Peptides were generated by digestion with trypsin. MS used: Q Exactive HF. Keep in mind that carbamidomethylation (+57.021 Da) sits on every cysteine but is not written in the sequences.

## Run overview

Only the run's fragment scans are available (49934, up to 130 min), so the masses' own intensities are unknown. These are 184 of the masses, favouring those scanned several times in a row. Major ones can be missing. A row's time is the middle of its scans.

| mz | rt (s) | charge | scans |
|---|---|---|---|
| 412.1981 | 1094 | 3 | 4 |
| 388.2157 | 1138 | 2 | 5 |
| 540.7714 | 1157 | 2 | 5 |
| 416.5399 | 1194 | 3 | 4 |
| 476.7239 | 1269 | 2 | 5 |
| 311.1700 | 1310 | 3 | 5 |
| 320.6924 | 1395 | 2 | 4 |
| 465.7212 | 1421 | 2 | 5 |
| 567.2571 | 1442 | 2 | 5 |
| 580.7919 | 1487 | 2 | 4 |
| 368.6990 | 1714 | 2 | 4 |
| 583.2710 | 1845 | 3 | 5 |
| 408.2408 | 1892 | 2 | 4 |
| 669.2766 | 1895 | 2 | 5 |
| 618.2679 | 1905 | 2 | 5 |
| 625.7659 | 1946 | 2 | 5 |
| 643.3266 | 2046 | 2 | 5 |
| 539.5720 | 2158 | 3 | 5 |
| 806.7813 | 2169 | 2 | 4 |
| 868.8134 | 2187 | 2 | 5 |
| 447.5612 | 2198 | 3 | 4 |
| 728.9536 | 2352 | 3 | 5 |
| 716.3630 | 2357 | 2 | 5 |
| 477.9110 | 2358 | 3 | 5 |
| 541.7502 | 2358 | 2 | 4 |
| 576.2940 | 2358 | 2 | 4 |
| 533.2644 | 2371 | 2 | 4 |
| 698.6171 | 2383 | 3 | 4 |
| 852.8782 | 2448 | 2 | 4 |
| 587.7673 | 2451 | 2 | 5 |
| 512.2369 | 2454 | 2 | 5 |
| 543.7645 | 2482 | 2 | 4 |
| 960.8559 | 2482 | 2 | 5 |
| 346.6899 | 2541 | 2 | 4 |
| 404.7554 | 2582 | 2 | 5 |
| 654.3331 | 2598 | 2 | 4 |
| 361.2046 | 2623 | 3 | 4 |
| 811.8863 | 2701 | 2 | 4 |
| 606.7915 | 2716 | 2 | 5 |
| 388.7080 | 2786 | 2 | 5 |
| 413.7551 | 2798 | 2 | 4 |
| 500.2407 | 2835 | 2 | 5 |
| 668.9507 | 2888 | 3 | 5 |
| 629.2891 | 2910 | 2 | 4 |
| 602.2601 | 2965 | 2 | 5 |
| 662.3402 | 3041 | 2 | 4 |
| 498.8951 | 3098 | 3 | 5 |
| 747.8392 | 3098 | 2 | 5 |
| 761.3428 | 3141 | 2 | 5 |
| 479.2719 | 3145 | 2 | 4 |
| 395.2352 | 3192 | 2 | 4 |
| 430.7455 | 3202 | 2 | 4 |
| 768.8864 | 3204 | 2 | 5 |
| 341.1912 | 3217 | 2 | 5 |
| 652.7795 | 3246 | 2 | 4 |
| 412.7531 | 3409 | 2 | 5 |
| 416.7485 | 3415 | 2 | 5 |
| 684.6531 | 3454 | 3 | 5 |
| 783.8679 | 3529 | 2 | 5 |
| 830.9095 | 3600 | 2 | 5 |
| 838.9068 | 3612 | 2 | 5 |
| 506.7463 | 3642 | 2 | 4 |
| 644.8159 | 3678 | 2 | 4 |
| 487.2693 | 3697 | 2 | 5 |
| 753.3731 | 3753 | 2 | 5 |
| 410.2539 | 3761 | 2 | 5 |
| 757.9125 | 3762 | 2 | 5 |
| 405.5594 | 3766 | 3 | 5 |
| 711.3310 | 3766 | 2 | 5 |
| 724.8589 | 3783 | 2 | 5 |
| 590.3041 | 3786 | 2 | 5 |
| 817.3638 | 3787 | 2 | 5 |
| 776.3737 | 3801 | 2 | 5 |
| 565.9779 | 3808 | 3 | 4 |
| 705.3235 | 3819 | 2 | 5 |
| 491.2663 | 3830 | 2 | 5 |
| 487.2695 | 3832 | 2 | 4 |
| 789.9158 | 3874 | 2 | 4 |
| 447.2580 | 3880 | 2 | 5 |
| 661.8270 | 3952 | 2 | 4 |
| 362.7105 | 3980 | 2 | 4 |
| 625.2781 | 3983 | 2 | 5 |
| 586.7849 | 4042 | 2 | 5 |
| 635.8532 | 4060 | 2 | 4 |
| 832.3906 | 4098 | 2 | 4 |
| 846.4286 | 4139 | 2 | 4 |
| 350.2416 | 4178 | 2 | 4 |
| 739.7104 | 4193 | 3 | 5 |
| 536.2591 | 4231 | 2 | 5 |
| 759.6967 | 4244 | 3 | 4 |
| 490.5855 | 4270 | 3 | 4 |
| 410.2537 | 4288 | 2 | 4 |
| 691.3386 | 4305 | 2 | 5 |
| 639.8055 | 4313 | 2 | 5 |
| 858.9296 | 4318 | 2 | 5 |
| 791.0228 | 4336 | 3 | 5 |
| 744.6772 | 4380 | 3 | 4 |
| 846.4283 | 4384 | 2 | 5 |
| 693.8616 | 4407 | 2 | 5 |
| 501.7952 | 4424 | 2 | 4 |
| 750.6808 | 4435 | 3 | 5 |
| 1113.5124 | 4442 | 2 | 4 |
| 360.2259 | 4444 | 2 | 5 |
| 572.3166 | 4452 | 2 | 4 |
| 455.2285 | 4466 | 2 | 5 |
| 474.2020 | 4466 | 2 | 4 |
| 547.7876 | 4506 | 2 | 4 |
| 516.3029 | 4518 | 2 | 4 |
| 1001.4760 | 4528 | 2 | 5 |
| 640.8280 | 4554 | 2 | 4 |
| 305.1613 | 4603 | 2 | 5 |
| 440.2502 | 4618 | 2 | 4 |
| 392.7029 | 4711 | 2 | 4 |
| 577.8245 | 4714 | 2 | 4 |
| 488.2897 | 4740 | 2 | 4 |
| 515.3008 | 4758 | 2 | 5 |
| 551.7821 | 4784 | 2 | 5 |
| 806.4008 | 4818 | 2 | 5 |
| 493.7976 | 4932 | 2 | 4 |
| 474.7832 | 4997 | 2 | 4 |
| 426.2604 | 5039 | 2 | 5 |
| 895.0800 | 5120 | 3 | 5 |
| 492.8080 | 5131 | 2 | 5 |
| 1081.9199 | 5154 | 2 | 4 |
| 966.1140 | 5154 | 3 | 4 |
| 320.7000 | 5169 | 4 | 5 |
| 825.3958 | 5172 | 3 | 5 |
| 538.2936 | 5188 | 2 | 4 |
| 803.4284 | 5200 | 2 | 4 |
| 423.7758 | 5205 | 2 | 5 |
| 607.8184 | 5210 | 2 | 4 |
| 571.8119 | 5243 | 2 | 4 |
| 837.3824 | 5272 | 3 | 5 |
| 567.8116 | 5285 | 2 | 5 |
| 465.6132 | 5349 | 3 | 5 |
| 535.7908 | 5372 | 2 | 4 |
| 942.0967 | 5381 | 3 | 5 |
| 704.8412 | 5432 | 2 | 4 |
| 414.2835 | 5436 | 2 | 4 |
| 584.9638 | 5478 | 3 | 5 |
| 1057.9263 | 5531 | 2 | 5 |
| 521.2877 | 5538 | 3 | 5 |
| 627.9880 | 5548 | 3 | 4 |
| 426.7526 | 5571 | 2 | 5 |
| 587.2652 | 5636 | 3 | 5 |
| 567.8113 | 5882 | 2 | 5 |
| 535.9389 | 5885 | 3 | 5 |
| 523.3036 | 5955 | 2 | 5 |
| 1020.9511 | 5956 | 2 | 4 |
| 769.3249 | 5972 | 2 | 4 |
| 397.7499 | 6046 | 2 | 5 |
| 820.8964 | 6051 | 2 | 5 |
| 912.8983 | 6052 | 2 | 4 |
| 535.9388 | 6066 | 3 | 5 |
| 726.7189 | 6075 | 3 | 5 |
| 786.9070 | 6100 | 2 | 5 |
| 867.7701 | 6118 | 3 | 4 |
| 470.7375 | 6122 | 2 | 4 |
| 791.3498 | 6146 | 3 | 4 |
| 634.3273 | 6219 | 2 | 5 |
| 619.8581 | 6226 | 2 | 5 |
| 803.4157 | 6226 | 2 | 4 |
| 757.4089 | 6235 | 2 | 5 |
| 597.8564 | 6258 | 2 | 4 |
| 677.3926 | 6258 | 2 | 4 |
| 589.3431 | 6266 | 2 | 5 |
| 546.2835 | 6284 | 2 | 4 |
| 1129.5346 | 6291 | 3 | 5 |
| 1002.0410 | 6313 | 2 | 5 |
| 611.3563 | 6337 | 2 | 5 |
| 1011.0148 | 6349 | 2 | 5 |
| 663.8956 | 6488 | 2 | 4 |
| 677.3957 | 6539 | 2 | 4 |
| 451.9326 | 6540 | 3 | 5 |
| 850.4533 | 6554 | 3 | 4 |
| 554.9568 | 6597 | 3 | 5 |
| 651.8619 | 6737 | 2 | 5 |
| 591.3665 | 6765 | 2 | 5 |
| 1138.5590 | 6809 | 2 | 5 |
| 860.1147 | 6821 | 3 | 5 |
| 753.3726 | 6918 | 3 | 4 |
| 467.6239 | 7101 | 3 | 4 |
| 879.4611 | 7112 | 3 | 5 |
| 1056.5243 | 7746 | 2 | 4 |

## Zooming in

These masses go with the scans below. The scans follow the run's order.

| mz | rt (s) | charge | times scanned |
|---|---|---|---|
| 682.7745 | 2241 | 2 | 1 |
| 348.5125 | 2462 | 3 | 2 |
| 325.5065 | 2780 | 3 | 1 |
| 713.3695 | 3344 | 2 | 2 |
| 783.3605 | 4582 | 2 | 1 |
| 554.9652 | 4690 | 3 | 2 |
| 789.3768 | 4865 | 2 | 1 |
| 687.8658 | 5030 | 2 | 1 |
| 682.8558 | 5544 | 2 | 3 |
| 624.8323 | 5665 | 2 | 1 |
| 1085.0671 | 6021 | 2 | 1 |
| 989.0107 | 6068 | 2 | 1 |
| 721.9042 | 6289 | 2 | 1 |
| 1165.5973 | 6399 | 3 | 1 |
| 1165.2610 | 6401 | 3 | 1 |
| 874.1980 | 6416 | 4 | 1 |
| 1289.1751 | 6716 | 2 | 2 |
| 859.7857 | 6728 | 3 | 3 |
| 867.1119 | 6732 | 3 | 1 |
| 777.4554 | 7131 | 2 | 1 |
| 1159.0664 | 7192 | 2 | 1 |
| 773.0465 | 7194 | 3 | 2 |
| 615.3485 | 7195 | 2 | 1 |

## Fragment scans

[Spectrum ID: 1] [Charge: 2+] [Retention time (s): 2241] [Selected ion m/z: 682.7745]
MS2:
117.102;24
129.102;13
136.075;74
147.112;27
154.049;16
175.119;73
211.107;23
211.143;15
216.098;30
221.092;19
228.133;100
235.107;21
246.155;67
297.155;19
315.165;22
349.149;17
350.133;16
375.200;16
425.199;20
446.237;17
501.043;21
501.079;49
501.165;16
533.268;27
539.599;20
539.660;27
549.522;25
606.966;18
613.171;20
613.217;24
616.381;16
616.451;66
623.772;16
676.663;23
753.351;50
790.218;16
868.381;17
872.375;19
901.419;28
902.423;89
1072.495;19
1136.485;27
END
Assignments:
y1 175.119
y2 246.155
y3 375.200
y4 446.237
y5 533.268
y7 753.351
y8 868.381
b2 221.092
b3 350.133
imm Y 136.075
Ranking:
- YGEM[Oxidation]DGYSAEAR 99%

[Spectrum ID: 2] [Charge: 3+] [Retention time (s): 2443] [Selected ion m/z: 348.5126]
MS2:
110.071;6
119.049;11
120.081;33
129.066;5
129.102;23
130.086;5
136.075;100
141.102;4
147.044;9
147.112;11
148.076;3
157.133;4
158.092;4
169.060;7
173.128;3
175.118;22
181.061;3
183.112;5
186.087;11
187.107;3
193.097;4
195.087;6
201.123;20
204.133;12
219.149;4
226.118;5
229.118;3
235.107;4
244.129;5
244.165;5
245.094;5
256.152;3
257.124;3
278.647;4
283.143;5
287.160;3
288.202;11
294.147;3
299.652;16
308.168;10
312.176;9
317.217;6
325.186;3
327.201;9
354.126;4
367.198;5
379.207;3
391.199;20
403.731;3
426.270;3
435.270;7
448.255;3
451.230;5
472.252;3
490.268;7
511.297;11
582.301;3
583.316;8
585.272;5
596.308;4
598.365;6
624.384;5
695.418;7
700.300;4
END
Assignments:
y1 147.112
y2 294.147
y3 391.199
y4 490.268
y6++ 367.198
y1-H2O 129.102
y1-NH3 130.086
y3-CH4SO 327.201
y4-CH4SO 426.270
a2 283.143
imm F 120.081
imm Y 136.075
Ranking:
- YFDKVPM[Oxidation]K 99%

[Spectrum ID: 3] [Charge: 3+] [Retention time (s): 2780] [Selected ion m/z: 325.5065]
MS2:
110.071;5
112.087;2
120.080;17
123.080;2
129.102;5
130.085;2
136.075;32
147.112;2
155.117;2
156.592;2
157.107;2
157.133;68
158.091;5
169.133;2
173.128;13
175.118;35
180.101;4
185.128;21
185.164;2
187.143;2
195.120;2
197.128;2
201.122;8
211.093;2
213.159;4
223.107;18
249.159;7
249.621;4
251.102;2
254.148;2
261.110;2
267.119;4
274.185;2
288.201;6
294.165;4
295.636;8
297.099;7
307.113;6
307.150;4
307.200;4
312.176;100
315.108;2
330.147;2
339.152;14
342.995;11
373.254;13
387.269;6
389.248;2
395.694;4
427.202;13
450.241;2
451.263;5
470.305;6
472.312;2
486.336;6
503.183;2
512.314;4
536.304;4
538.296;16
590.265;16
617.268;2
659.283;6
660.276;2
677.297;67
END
Assignments:
y1 175.118
y2 312.176
y2++ 156.592
y3 427.202
y4 590.265
y4++ 295.636
y5 677.297
y5++ 339.152
y6++ 395.694
b2 185.128
y1-H2O 157.107
y1-NH3 158.091
y2-H2O 294.165
y5-H2O 659.283
y5-NH3 660.276
y5-H2O++ 330.147
a2 157.133
internal-LS-CO 173.128
internal-LS 201.122
internal-SY-CO 223.107
internal-SY 251.102
internal-SYDH 503.183
imm H 110.071
imm R-NH3 112.087
imm Y 136.075
Ranking:
- LALSYDHR 99%

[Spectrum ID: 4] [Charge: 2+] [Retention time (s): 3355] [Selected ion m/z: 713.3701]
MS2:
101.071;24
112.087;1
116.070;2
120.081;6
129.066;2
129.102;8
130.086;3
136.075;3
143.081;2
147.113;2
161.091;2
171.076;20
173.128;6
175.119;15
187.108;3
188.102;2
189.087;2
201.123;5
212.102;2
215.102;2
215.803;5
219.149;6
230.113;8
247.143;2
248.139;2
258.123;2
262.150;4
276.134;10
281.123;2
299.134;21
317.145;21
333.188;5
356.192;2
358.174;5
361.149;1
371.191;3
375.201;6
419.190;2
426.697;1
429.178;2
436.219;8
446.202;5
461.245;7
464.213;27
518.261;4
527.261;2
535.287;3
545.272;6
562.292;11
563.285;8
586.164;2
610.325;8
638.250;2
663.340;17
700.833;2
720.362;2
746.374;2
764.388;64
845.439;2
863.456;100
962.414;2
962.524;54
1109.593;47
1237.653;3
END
Assignments:
y1 175.119
y2 262.150
y3 333.188
y4 461.245
y5 562.292
y6 663.340
y7 764.388
y8 863.456
y9 962.524
y10 1109.593
y11 1237.653
b2 189.087
b3 317.145
b4 464.213
b5 563.285
y8-H2O 845.439
y11-H2O++ 610.325
b2-H2O 171.076
b3-H2O 299.134
b4-H2O 446.202
b5-H2O 545.272
b7-NH3 746.374
a2 161.091
a4 436.219
a5 535.287
internal-VT-CO 173.128
internal-VT 201.123
internal-TQ-H2O 212.102
internal-FV-CO 219.149
internal-TQ 230.113
internal-FV 247.143
internal-QF-CO 248.139
internal-QF 276.134
internal-QFV 375.201
imm Q 101.071
imm R-NH3 112.087
imm F 120.081
Ranking:
- STQFVVTTTQASR 99%

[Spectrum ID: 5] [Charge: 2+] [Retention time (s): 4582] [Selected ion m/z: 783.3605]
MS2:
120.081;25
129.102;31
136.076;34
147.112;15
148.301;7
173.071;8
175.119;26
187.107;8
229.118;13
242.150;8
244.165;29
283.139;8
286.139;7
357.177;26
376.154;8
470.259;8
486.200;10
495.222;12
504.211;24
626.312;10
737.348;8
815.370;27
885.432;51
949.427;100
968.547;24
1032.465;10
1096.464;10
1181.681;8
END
Assignments:
y1 147.112
y5 495.222
y7 737.348
y9 949.427
y10 1096.464
b3 242.150
b4 357.177
b5 470.259
y1-H2O 129.102
y9-CH4SO 885.432
y10-CH4SO 1032.465
internal-DLM[Oxidation] 376.154
Ranking:
- GAIDLM[Oxidation]PDELSGGM[Oxidation]K 99%

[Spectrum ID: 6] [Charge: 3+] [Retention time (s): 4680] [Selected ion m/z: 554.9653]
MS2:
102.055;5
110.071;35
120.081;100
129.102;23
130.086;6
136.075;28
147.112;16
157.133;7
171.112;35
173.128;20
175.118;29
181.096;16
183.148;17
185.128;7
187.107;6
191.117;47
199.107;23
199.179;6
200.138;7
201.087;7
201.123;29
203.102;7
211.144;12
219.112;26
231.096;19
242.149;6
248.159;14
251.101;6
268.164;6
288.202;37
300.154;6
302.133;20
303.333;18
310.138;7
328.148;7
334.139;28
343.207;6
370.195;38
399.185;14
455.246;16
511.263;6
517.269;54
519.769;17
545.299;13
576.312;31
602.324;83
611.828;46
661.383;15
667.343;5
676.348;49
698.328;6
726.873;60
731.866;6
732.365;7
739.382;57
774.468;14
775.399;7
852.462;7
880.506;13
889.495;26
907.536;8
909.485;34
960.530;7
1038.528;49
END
Assignments:
y1 175.118
y2 288.202
y5 545.299
y6 602.324
y7 739.382
y7++ 370.195
y8 852.462
y9 909.485
y9++ 455.246
y10 1038.528
y10++ 519.769
y11++ 576.312
y12++ 611.828
y13++ 676.348
y14++ 726.873
y15++ 775.399
y15+++ 517.269
b2 211.144
y13-H2O++ 667.343
a2 183.148
internal-AI-CO 157.133
internal-GI 171.112
internal-PT-H2O 181.096
internal-AI 185.128
internal-PT 199.107
internal-EA 201.087
internal-TE-CO 203.102
internal-TE 231.096
internal-IEG 300.154
internal-TEA 302.133
internal-PTE-H2O 310.138
internal-PTE 328.148
internal-PTEA 399.185
imm E 102.055
imm H 110.071
Ranking:
- IPTEAIEGIHGAGELR 99%

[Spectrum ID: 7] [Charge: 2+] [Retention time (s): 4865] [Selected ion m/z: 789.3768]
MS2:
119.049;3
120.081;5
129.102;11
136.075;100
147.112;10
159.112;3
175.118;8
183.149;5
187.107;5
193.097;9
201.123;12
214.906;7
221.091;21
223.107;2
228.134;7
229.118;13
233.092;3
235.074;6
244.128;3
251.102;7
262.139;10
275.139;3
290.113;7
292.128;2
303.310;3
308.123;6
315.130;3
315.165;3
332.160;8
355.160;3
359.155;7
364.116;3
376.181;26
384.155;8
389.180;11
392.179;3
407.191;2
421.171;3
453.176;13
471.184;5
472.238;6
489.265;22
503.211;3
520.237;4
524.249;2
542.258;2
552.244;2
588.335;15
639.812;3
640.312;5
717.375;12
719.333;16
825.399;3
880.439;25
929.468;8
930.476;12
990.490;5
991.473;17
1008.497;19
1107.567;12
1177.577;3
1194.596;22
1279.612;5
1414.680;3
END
Assignments:
y1 147.112
y2 262.139
y3 376.181
y4 489.265
y5 588.335
y6 717.375
y7 880.439
y8 1008.497
y9 1107.567
y10 1194.596
y12 1414.680
b2 221.091
b3 384.155
b4 471.184
y1-H2O 129.102
y2-H2O 244.128
y3-NH3 359.155
y4-NH3 472.238
y8-H2O 990.490
y8-NH3 991.473
y10-NH3 1177.577
b4-H2O 453.176
b5-H2O 552.244
a2 193.097
internal-SV-CO 159.112
internal-SV 187.107
internal-EV-CO 201.123
internal-YS-CO 223.107
internal-VQ 228.134
internal-EV 229.118
internal-YS-H2O 233.092
internal-YS 251.102
internal-GYS-H2O 290.113
internal-QY 292.128
internal-GYS 308.123
internal-SVQ 315.165
internal-YEV 392.179
internal-GYSV 407.191
internal-QYE 421.171
internal-VQYE 520.237
imm Y 136.075
Ranking:
- YGYSVQYEVLNDK 99%

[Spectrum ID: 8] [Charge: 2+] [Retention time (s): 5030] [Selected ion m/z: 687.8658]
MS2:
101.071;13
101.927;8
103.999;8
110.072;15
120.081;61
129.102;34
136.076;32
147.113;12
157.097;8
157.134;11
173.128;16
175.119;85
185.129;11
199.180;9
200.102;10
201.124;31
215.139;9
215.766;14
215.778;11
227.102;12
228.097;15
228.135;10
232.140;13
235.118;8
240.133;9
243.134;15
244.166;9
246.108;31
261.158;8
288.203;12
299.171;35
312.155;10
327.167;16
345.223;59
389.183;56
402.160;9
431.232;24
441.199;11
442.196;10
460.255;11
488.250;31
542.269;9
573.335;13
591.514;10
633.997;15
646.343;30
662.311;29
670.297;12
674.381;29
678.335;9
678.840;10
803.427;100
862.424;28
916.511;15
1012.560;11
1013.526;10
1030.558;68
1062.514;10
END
Assignments:
y1 175.119
y2 288.203
y3 345.223
y4 460.255
y5 573.335
y6 674.381
y7 803.427
y8 916.511
y9 1030.558
b3 246.108
y9-NH3 1013.526
b3-H2O 228.097
b4-H2O 327.167
b5-NH3 442.196
Ranking:
- SGTVNIETIDGIR 99%

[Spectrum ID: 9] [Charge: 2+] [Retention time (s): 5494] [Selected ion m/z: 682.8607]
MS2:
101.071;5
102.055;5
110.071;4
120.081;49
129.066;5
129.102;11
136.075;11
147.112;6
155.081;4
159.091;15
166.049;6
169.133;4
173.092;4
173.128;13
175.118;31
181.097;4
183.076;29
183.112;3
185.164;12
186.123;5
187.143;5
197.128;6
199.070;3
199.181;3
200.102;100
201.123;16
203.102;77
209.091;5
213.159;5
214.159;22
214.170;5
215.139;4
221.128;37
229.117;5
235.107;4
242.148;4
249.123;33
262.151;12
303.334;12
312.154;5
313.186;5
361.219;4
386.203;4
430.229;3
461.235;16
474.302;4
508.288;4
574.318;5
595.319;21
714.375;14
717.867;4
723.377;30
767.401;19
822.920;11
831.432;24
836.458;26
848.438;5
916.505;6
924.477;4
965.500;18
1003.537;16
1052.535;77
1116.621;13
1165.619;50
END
Assignments:
y1 175.118
y2 262.151
y3 361.219
y4 508.288
y5 595.319
y6 723.377
y7 836.458
y8 965.500
y9 1052.535
y10 1165.619
b2 200.102
b3 313.186
b2-NH3 183.076
internal-IS-CO 173.128
internal-IS-H2O 183.112
internal-IS 201.123
internal-SF 235.107
internal-QI 242.148
imm Q 101.071
imm E 102.055
imm F 120.081
Ranking:
- AQISELQSFVSR 99%

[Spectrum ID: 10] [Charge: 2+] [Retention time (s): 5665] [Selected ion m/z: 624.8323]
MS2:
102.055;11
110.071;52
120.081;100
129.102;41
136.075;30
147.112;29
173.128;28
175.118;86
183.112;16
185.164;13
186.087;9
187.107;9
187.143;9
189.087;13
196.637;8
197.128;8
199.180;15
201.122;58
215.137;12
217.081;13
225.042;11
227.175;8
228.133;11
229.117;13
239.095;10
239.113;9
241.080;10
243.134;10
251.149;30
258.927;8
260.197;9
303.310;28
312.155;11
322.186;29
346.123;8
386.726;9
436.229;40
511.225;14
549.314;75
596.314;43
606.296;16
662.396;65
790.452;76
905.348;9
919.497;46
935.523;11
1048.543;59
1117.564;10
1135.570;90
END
Assignments:
y1 175.118
y2 322.186
y3 436.229
y4 549.314
y5 662.396
y6 790.452
y7 919.497
y8 1048.543
y9 1135.570
b2 201.122
y9-H2O 1117.564
b2-H2O 183.112
b3-H2O 312.155
a2 173.128
internal-SE-CO 189.087
internal-LL-CO 199.180
internal-SE 217.081
internal-LL 227.175
internal-LN 228.133
internal-SEE 346.123
imm E 102.055
imm F 120.081
Ranking:
- ISEEQLLNFR 99%

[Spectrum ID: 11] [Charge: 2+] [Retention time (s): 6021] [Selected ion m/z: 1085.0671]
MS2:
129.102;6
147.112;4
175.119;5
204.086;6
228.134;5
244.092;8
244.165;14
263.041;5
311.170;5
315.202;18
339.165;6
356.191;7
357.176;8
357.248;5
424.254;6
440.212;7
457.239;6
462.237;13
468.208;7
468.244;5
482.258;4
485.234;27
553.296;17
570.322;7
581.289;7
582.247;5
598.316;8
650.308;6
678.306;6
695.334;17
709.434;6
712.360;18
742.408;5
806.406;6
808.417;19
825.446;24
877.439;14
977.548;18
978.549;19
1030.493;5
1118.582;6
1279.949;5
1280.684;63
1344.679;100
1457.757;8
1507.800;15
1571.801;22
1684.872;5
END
Assignments:
y1 147.112
y3 315.202
y4 462.237
y8 806.406
y9 877.439
y11 1118.582
y13 1344.679
y14 1457.757
y15 1571.801
y16 1684.872
b4 356.191
b5 485.234
b6 598.316
b7 712.360
b8 825.446
y1-H2O 129.102
y8-CH4SO 742.408
y13-CH4SO 1280.684
y15-CH4SO 1507.800
b4-NH3 339.165
b5-NH3 468.208
b6-NH3 581.289
b7-NH3 695.334
b8-NH3 808.417
a5 457.239
a6 570.322
internal-LN 228.134
internal-NE 244.092
internal-LNE 357.176
internal-PELQ 468.244
Ranking:
- AGLNEINLPELQAGSSIM[Oxidation]PAK 99%

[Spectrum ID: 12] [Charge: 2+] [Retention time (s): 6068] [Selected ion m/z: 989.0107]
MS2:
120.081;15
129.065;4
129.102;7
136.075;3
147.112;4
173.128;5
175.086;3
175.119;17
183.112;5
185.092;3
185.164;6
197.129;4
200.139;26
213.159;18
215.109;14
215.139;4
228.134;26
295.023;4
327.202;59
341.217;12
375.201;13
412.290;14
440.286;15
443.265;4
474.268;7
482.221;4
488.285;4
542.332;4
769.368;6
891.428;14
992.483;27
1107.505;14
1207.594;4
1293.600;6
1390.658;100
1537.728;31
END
Assignments:
y1 175.119
y8 891.428
y9 992.483
y10 1107.505
y12 1293.600
y13 1390.658
y14 1537.728
y14++ 769.368
b2 213.159
b3 327.202
b4 440.286
a2 185.164
a4 412.290
internal-PS 185.092
internal-LN-CO 200.139
internal-LN 228.134
internal-LNI 341.217
internal-NIF 375.201
internal-LNIF 488.285
imm F 120.081
Ranking:
- VLNIFPSVDTPTCATSVR 99%

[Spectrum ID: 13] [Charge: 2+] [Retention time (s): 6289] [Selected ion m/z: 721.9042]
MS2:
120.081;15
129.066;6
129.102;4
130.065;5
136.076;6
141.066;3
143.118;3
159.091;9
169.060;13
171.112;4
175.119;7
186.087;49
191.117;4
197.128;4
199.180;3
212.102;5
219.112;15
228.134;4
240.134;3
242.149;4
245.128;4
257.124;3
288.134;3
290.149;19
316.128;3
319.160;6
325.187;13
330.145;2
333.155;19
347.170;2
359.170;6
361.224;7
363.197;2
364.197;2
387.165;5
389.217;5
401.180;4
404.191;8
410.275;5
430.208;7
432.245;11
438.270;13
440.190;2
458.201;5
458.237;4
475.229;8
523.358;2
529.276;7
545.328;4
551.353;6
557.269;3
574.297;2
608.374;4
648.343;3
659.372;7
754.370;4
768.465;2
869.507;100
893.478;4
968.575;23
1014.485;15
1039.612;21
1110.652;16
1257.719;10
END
Assignments:
y3 319.160
y4 432.245
y5 545.328
y6 659.372
y8 869.507
y9 968.575
y10 1039.612
y11 1110.652
y12 1257.719
b2 186.087
b3 333.155
b4 404.191
b5 475.229
b6 574.297
y1-H2O 129.102
b2-NH3 169.060
b3-NH3 316.128
b4-NH3 387.165
b5-NH3 458.201
b6-NH3 557.269
internal-AV-CO 143.118
internal-AV 171.112
internal-FA-CO 191.117
internal-VP 197.128
internal-FA 219.112
internal-LN 228.134
internal-AAV 242.149
internal-FAA 290.149
internal-PLN 325.187
internal-QFA 347.170
internal-FAAV 389.217
internal-PLNI 438.270
internal-PLNIL 551.353
internal-PLNILG 608.374
imm F 120.081
Ranking:
- GQFAAVPLNILGDK 99%

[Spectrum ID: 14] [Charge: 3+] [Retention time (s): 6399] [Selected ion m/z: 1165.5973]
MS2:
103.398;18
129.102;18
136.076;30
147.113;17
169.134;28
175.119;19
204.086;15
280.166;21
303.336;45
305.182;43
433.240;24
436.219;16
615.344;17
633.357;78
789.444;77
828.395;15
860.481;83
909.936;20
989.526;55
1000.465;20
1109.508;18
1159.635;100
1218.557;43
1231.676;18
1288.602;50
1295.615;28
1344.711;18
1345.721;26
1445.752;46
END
Assignments:
y1 147.113
y3 305.182
y4 433.240
y6 633.357
y8 789.444
y9 860.481
y10 989.526
y12 1159.635
y14 1344.711
y15 1445.752
b14 1288.602
y1-H2O 129.102
y6-H2O 615.344
b11-H2O 1000.465
imm Y 136.076
y14 isotope 1345.721
Ranking:
- IGAN[Deamidated]GSVDTTTAQAPVTSYVLTNAGLEAGVSLQGTK selected as M+2 90%

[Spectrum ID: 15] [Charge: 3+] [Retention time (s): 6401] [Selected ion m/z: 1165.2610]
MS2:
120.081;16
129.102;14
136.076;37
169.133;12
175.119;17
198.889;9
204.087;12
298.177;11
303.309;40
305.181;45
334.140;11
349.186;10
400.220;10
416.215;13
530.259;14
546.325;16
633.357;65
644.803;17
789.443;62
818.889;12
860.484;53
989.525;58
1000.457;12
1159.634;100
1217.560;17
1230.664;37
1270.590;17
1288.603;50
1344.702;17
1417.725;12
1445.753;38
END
Assignments:
y3 305.181
y5 546.325
y6 633.357
y8 789.443
y9 860.484
y10 989.525
y12 1159.634
y13 1230.664
y14 1344.702
y15 1445.753
b13 1217.560
b14 1288.603
y1-H2O 129.102
y4-NH3 416.215
b11-H2O 1000.457
b14-H2O 1270.590
internal-PVT 298.177
internal-LTNA 400.220
imm Y 136.076
Ranking:
- IGAN[Deamidated]GSVDTTTAQAPVTSYVLTNAGLEAGVSLQGTK selected as M+1 90%

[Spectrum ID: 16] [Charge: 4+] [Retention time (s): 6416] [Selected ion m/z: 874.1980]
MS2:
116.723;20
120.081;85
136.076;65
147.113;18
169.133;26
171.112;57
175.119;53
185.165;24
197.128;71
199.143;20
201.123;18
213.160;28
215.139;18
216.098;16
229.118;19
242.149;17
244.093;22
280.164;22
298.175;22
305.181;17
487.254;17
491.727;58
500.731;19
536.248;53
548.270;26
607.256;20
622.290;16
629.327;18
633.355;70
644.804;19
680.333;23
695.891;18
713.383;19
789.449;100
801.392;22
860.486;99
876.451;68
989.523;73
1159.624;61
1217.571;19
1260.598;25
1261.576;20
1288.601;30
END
Assignments:
y1 147.113
y3 305.181
y6 633.355
y8 789.449
y9 860.486
y10 989.523
y12 1159.624
b2 171.112
b3 242.149
b13 1217.571
b14 1288.601
a14 1260.598
internal-PV-CO 169.133
internal-VL-CO 185.165
internal-PV 197.128
internal-VT 201.123
internal-VL 213.160
internal-LT 215.139
internal-TN 216.098
internal-GAN[Deamidated] 244.093
internal-PVT-H2O 280.164
internal-PVT 298.175
internal-PVTSY 548.270
imm Y 136.076
Ranking:
- IGAN[Deamidated]GSVDTTTAQAPVTSYVLTNAGLEAGVSLQGTK selected as M+1 85%

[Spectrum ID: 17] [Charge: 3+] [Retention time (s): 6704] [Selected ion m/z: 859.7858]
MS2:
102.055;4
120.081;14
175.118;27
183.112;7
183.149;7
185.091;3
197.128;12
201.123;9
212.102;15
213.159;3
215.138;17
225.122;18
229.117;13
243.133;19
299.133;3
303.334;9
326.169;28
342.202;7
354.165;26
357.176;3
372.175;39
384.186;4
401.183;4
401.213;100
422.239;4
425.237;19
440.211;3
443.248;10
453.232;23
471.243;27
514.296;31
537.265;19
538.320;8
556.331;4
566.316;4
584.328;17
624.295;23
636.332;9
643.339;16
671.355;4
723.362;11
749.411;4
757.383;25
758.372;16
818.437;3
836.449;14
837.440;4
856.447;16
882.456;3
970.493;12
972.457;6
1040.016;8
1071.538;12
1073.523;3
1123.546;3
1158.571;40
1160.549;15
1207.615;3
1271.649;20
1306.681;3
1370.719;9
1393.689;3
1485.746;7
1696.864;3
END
Assignments:
y1 175.118
y3 401.213
y4 514.296
y5 643.339
y6 757.383
y7 856.447
y8 970.493
y9 1071.538
y10 1158.571
y11 1271.649
y11++ 636.332
y12 1370.719
y13 1485.746
b2 243.133
b3 372.175
b4 471.243
b5 584.328
b6 671.355
b8 882.456
b11 1207.615
b12 1306.681
y3-NH3 384.186
b2-H2O 225.122
b3-H2O 354.165
b4-H2O 453.232
b5-H2O 566.316
a1 102.055
a2 215.138
a4 443.248
a5 556.331
internal-IS-H2O 183.112
internal-SP 185.091
internal-IS 201.123
internal-PN 212.102
internal-VI 213.159
internal-EV 229.117
internal-SPN 299.133
internal-PLD 326.169
internal-LEV 342.202
internal-NEI 357.176
internal-PNPL 422.239
internal-PLDV 425.237
internal-NPLD 440.211
internal-PNPLD 537.265
internal-PLDVI 538.320
Ranking:
- ELEVISPNPLDVISTNVNEIPER 99%

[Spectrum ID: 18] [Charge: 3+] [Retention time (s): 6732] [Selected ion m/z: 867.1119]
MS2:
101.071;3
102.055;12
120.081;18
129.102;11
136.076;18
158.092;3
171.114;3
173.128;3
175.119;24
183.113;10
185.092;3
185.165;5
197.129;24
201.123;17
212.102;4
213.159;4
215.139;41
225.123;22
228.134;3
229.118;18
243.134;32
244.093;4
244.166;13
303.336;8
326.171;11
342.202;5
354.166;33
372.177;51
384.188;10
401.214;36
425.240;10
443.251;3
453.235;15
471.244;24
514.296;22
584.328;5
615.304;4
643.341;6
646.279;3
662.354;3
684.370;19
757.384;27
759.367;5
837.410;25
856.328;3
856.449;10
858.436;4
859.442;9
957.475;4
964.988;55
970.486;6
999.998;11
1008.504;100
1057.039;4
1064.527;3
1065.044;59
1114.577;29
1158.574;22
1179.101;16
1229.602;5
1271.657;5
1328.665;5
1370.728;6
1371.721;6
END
Relative to scan 17, the neutral mass is about 21.98 Da heavier. The peaks in common include scan 17's y4, y5, y6, y7, y8, y10, y11 and y12. Shifted by that mass: that scan's b11 to 1229.602, b12 to 1328.665.
Assignments:
y1 175.119
y3 401.214
y4 514.296
y5 643.341
y6 757.384
y7 856.449
y8 970.486
y10 1158.574
y11 1271.657
y12 1370.728
y15++ 859.442
y17++ 964.988
y18++ 1008.504
y19++ 1065.044
y20++ 1114.577
y21++ 1179.101
b2 243.134
b3 372.177
b4 471.244
b5 584.328
b11 1229.602
b12 1328.665
y1-NH3 158.092
y3-NH3 384.188
y18-NH3++ 999.998
b2-H2O 225.123
b3-H2O 354.166
b4-H2O 453.235
a1 102.055
a2 215.139
a4 443.251
internal-IS-CO 173.128
internal-IS-H2O 183.113
internal-SP 185.092
internal-VI-CO 185.165
internal-IS 201.123
internal-PN 212.102
internal-VI 213.159
internal-EV 229.118
internal-NE 244.093
internal-LEV 342.202
y12 isotope 1371.721
Ranking:
- ELEVISPNPLDVISTNVNEIPER with a sodium ion in place of a proton (+21.982 Da); the site is not settled 90%

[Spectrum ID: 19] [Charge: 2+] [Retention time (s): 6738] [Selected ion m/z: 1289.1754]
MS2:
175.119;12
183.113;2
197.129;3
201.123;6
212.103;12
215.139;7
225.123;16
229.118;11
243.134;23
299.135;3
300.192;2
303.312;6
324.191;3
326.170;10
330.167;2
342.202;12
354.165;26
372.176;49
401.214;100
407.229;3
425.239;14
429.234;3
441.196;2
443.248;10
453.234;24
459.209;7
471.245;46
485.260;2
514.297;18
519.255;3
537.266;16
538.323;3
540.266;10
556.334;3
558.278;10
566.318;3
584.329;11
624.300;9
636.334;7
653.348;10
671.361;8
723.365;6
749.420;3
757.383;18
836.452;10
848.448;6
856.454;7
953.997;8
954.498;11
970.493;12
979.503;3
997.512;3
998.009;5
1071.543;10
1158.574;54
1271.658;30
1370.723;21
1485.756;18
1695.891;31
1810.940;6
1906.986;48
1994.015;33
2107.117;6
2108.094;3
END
Same neutral mass as scan 17, at another charge. Recurring here: that scan's y7, y8, y9, y10, y11, y11++, y12 and y13.
Assignments:
y1 175.119
y3 401.214
y4 514.297
y6 757.383
y7 856.454
y8 970.493
y9 1071.543
y10 1158.574
y11 1271.658
y11++ 636.334
y12 1370.723
y13 1485.756
y15 1695.891
y15++ 848.448
y17 1906.986
y17++ 953.997
y18 1994.015
y18++ 997.512
y19 2107.117
b2 243.134
b3 372.176
b4 471.245
b5 584.329
b6 671.361
b9 979.503
b2-H2O 225.123
b3-H2O 354.165
b4-H2O 453.234
b5-H2O 566.318
b6-H2O 653.348
a2 215.139
a4 443.248
a5 556.334
internal-IS-H2O 183.113
internal-IS 201.123
internal-PN 212.103
internal-EV 229.118
internal-SPN 299.135
internal-VIS 300.192
internal-LEV-H2O 324.191
internal-PLD 326.170
internal-LEV 342.202
internal-PLDV 425.239
internal-EVIS 429.234
internal-PNPLD 537.266
internal-PLDVI 538.323
y17++ isotope 954.498
y18++ isotope 998.009
Ranking:
- ELEVISPNPLDVISTNVNEIPER 99%

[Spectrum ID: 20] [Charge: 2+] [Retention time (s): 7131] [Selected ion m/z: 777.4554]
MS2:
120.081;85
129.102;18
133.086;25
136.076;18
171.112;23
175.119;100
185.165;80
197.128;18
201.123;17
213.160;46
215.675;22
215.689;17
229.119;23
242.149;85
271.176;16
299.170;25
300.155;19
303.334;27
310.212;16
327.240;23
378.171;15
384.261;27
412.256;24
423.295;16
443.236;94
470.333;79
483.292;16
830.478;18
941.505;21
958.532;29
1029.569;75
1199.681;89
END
Assignments:
y4 470.333
y7 830.478
y8 958.532
y9 1029.569
y11 1199.681
b3 242.149
b5 412.256
y1-H2O 129.102
y8-NH3 941.505
a5 384.261
Ranking:
- AGLIGLAQAW[Dioxidation]APLLK 85%

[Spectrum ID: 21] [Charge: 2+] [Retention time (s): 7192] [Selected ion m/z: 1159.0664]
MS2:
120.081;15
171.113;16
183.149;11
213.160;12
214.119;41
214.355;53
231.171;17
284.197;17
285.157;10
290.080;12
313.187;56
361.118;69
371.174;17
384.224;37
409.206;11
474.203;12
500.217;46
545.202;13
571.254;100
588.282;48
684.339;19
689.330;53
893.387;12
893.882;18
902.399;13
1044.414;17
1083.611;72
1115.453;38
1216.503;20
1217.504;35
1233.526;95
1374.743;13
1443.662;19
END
Assignments:
y2 231.171
b2 214.119
b3 313.187
b4 384.224
b6 588.282
b7 689.330
b12 1233.526
b14 1443.662
y2-H2O 213.160
y3-H2O 284.197
b6-NH3 571.254
b12-NH3 1216.503
internal-VA 171.113
internal-NVA 285.157
internal-CE 290.080
internal-CEA 361.118
internal-PLC 371.174
internal-LCEA 474.203
internal-PLCE 500.217
internal-PDNM[Oxidation]A 545.202
internal-PLCEAI 684.339
Ranking:
- VNVAGM[Oxidation]TPDNM[Oxidation]APLCEAIVAVL 90%

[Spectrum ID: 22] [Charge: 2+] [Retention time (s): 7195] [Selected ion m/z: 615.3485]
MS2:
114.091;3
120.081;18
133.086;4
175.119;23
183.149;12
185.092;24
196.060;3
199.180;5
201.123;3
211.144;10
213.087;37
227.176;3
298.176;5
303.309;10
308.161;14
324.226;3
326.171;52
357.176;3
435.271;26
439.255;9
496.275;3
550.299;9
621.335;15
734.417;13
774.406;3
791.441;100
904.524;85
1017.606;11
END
Assignments:
y1 175.119
y3 435.271
y4 550.299
y5 621.335
y6 734.417
y7 791.441
y8 904.524
y9 1017.606
b2 213.087
b3 326.171
b4 439.255
b5 496.275
y7-NH3 774.406
b3-H2O 308.161
a2 185.092
a3 298.176
internal-PI-CO 183.149
internal-IL-CO 199.180
internal-PI 211.144
internal-IL 227.176
internal-PIL 324.226
internal-GLAD 357.176
imm F 120.081
Ranking:
- DPILGLADLFR 99%

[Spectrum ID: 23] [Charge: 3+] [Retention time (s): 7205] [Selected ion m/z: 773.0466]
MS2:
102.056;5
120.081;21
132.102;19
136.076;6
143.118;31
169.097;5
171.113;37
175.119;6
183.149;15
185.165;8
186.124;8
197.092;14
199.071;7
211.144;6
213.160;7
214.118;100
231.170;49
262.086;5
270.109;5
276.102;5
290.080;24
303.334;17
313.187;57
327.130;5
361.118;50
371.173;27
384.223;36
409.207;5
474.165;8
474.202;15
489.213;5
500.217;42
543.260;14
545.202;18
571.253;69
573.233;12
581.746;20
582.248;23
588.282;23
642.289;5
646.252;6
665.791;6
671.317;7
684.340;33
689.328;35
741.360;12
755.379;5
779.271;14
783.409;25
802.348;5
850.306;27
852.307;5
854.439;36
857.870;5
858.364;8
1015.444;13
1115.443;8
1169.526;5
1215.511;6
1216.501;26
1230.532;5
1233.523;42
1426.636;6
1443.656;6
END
The same neutral mass as scan 21, in a different charge state and at about the same time. The peaks in common include that scan's b2, b3, b4, b6, b7, b12, b14 and y2.
Assignments:
y1 132.102
y2 231.170
b2 214.118
b3 313.187
b4 384.223
b6 588.282
b7 689.328
b10 1015.444
b12 1233.523
b14 1443.656
y2-H2O 213.160
b2-NH3 197.092
b6-NH3 571.253
b7-H2O 671.317
b12-CH4SO 1169.526
b12-H2O 1215.511
b12-NH3 1216.501
b14-NH3 1426.636
a2 186.124
internal-VA-CO 143.118
internal-AP 169.097
internal-VA 171.113
internal-PL-CO 183.149
internal-PL 211.144
internal-NM[Oxidation] 262.086
internal-AGM[Oxidation] 276.102
internal-CE 290.080
internal-PDN 327.130
internal-CEA 361.118
internal-PLC 371.173
internal-PDNM[Oxidation] 474.165
internal-LCEA 474.202
internal-PLCE 500.217
internal-PDNM[Oxidation]A 545.202
internal-PLCEAI 684.340
imm E 102.056
Ranking:
- VNVAGM[Oxidation]TPDNM[Oxidation]APLCEAIVAVL 90%

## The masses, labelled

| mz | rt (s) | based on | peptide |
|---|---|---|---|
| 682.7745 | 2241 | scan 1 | YGEM[Oxidation]DGYSAEAR |
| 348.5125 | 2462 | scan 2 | YFDKVPM[Oxidation]K |
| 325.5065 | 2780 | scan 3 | LALSYDHR |
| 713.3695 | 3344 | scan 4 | STQFVVTTTQASR |
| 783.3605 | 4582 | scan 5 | GAIDLM[Oxidation]PDELSGGM[Oxidation]K |
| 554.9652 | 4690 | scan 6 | IPTEAIEGIHGAGELR |
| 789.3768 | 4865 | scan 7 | YGYSVQYEVLNDK |
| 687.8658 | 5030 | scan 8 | SGTVNIETIDGIR |
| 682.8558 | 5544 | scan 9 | AQISELQSFVSR |
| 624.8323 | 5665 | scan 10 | ISEEQLLNFR |
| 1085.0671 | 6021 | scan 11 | AGLNEINLPELQAGSSIM[Oxidation]PAK |
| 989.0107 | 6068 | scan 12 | VLNIFPSVDTPTCATSVR |
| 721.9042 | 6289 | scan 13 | GQFAAVPLNILGDK |
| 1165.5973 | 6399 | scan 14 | IGAN[Deamidated]GSVDTTTAQAPVTSYVLTNAGLEAGVSLQGTK selected as M+2 |
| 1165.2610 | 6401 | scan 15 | IGAN[Deamidated]GSVDTTTAQAPVTSYVLTNAGLEAGVSLQGTK selected as M+1 |
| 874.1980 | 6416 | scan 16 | IGAN[Deamidated]GSVDTTTAQAPVTSYVLTNAGLEAGVSLQGTK selected as M+1 |
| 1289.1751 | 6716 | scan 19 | ELEVISPNPLDVISTNVNEIPER |
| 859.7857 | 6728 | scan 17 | ELEVISPNPLDVISTNVNEIPER |
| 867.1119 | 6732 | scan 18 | ELEVISPNPLDVISTNVNEIPER and a sodium ion in place of a proton (+21.982 Da), position not fixed by the fragments |
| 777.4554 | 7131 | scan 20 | AGLIGLAQAW[Dioxidation]APLLK |
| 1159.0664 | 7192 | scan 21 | VNVAGM[Oxidation]TPDNM[Oxidation]APLCEAIVAVL |
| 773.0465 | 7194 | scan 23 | VNVAGM[Oxidation]TPDNM[Oxidation]APLCEAIVAVL |
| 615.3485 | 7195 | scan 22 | DPILGLADLFR |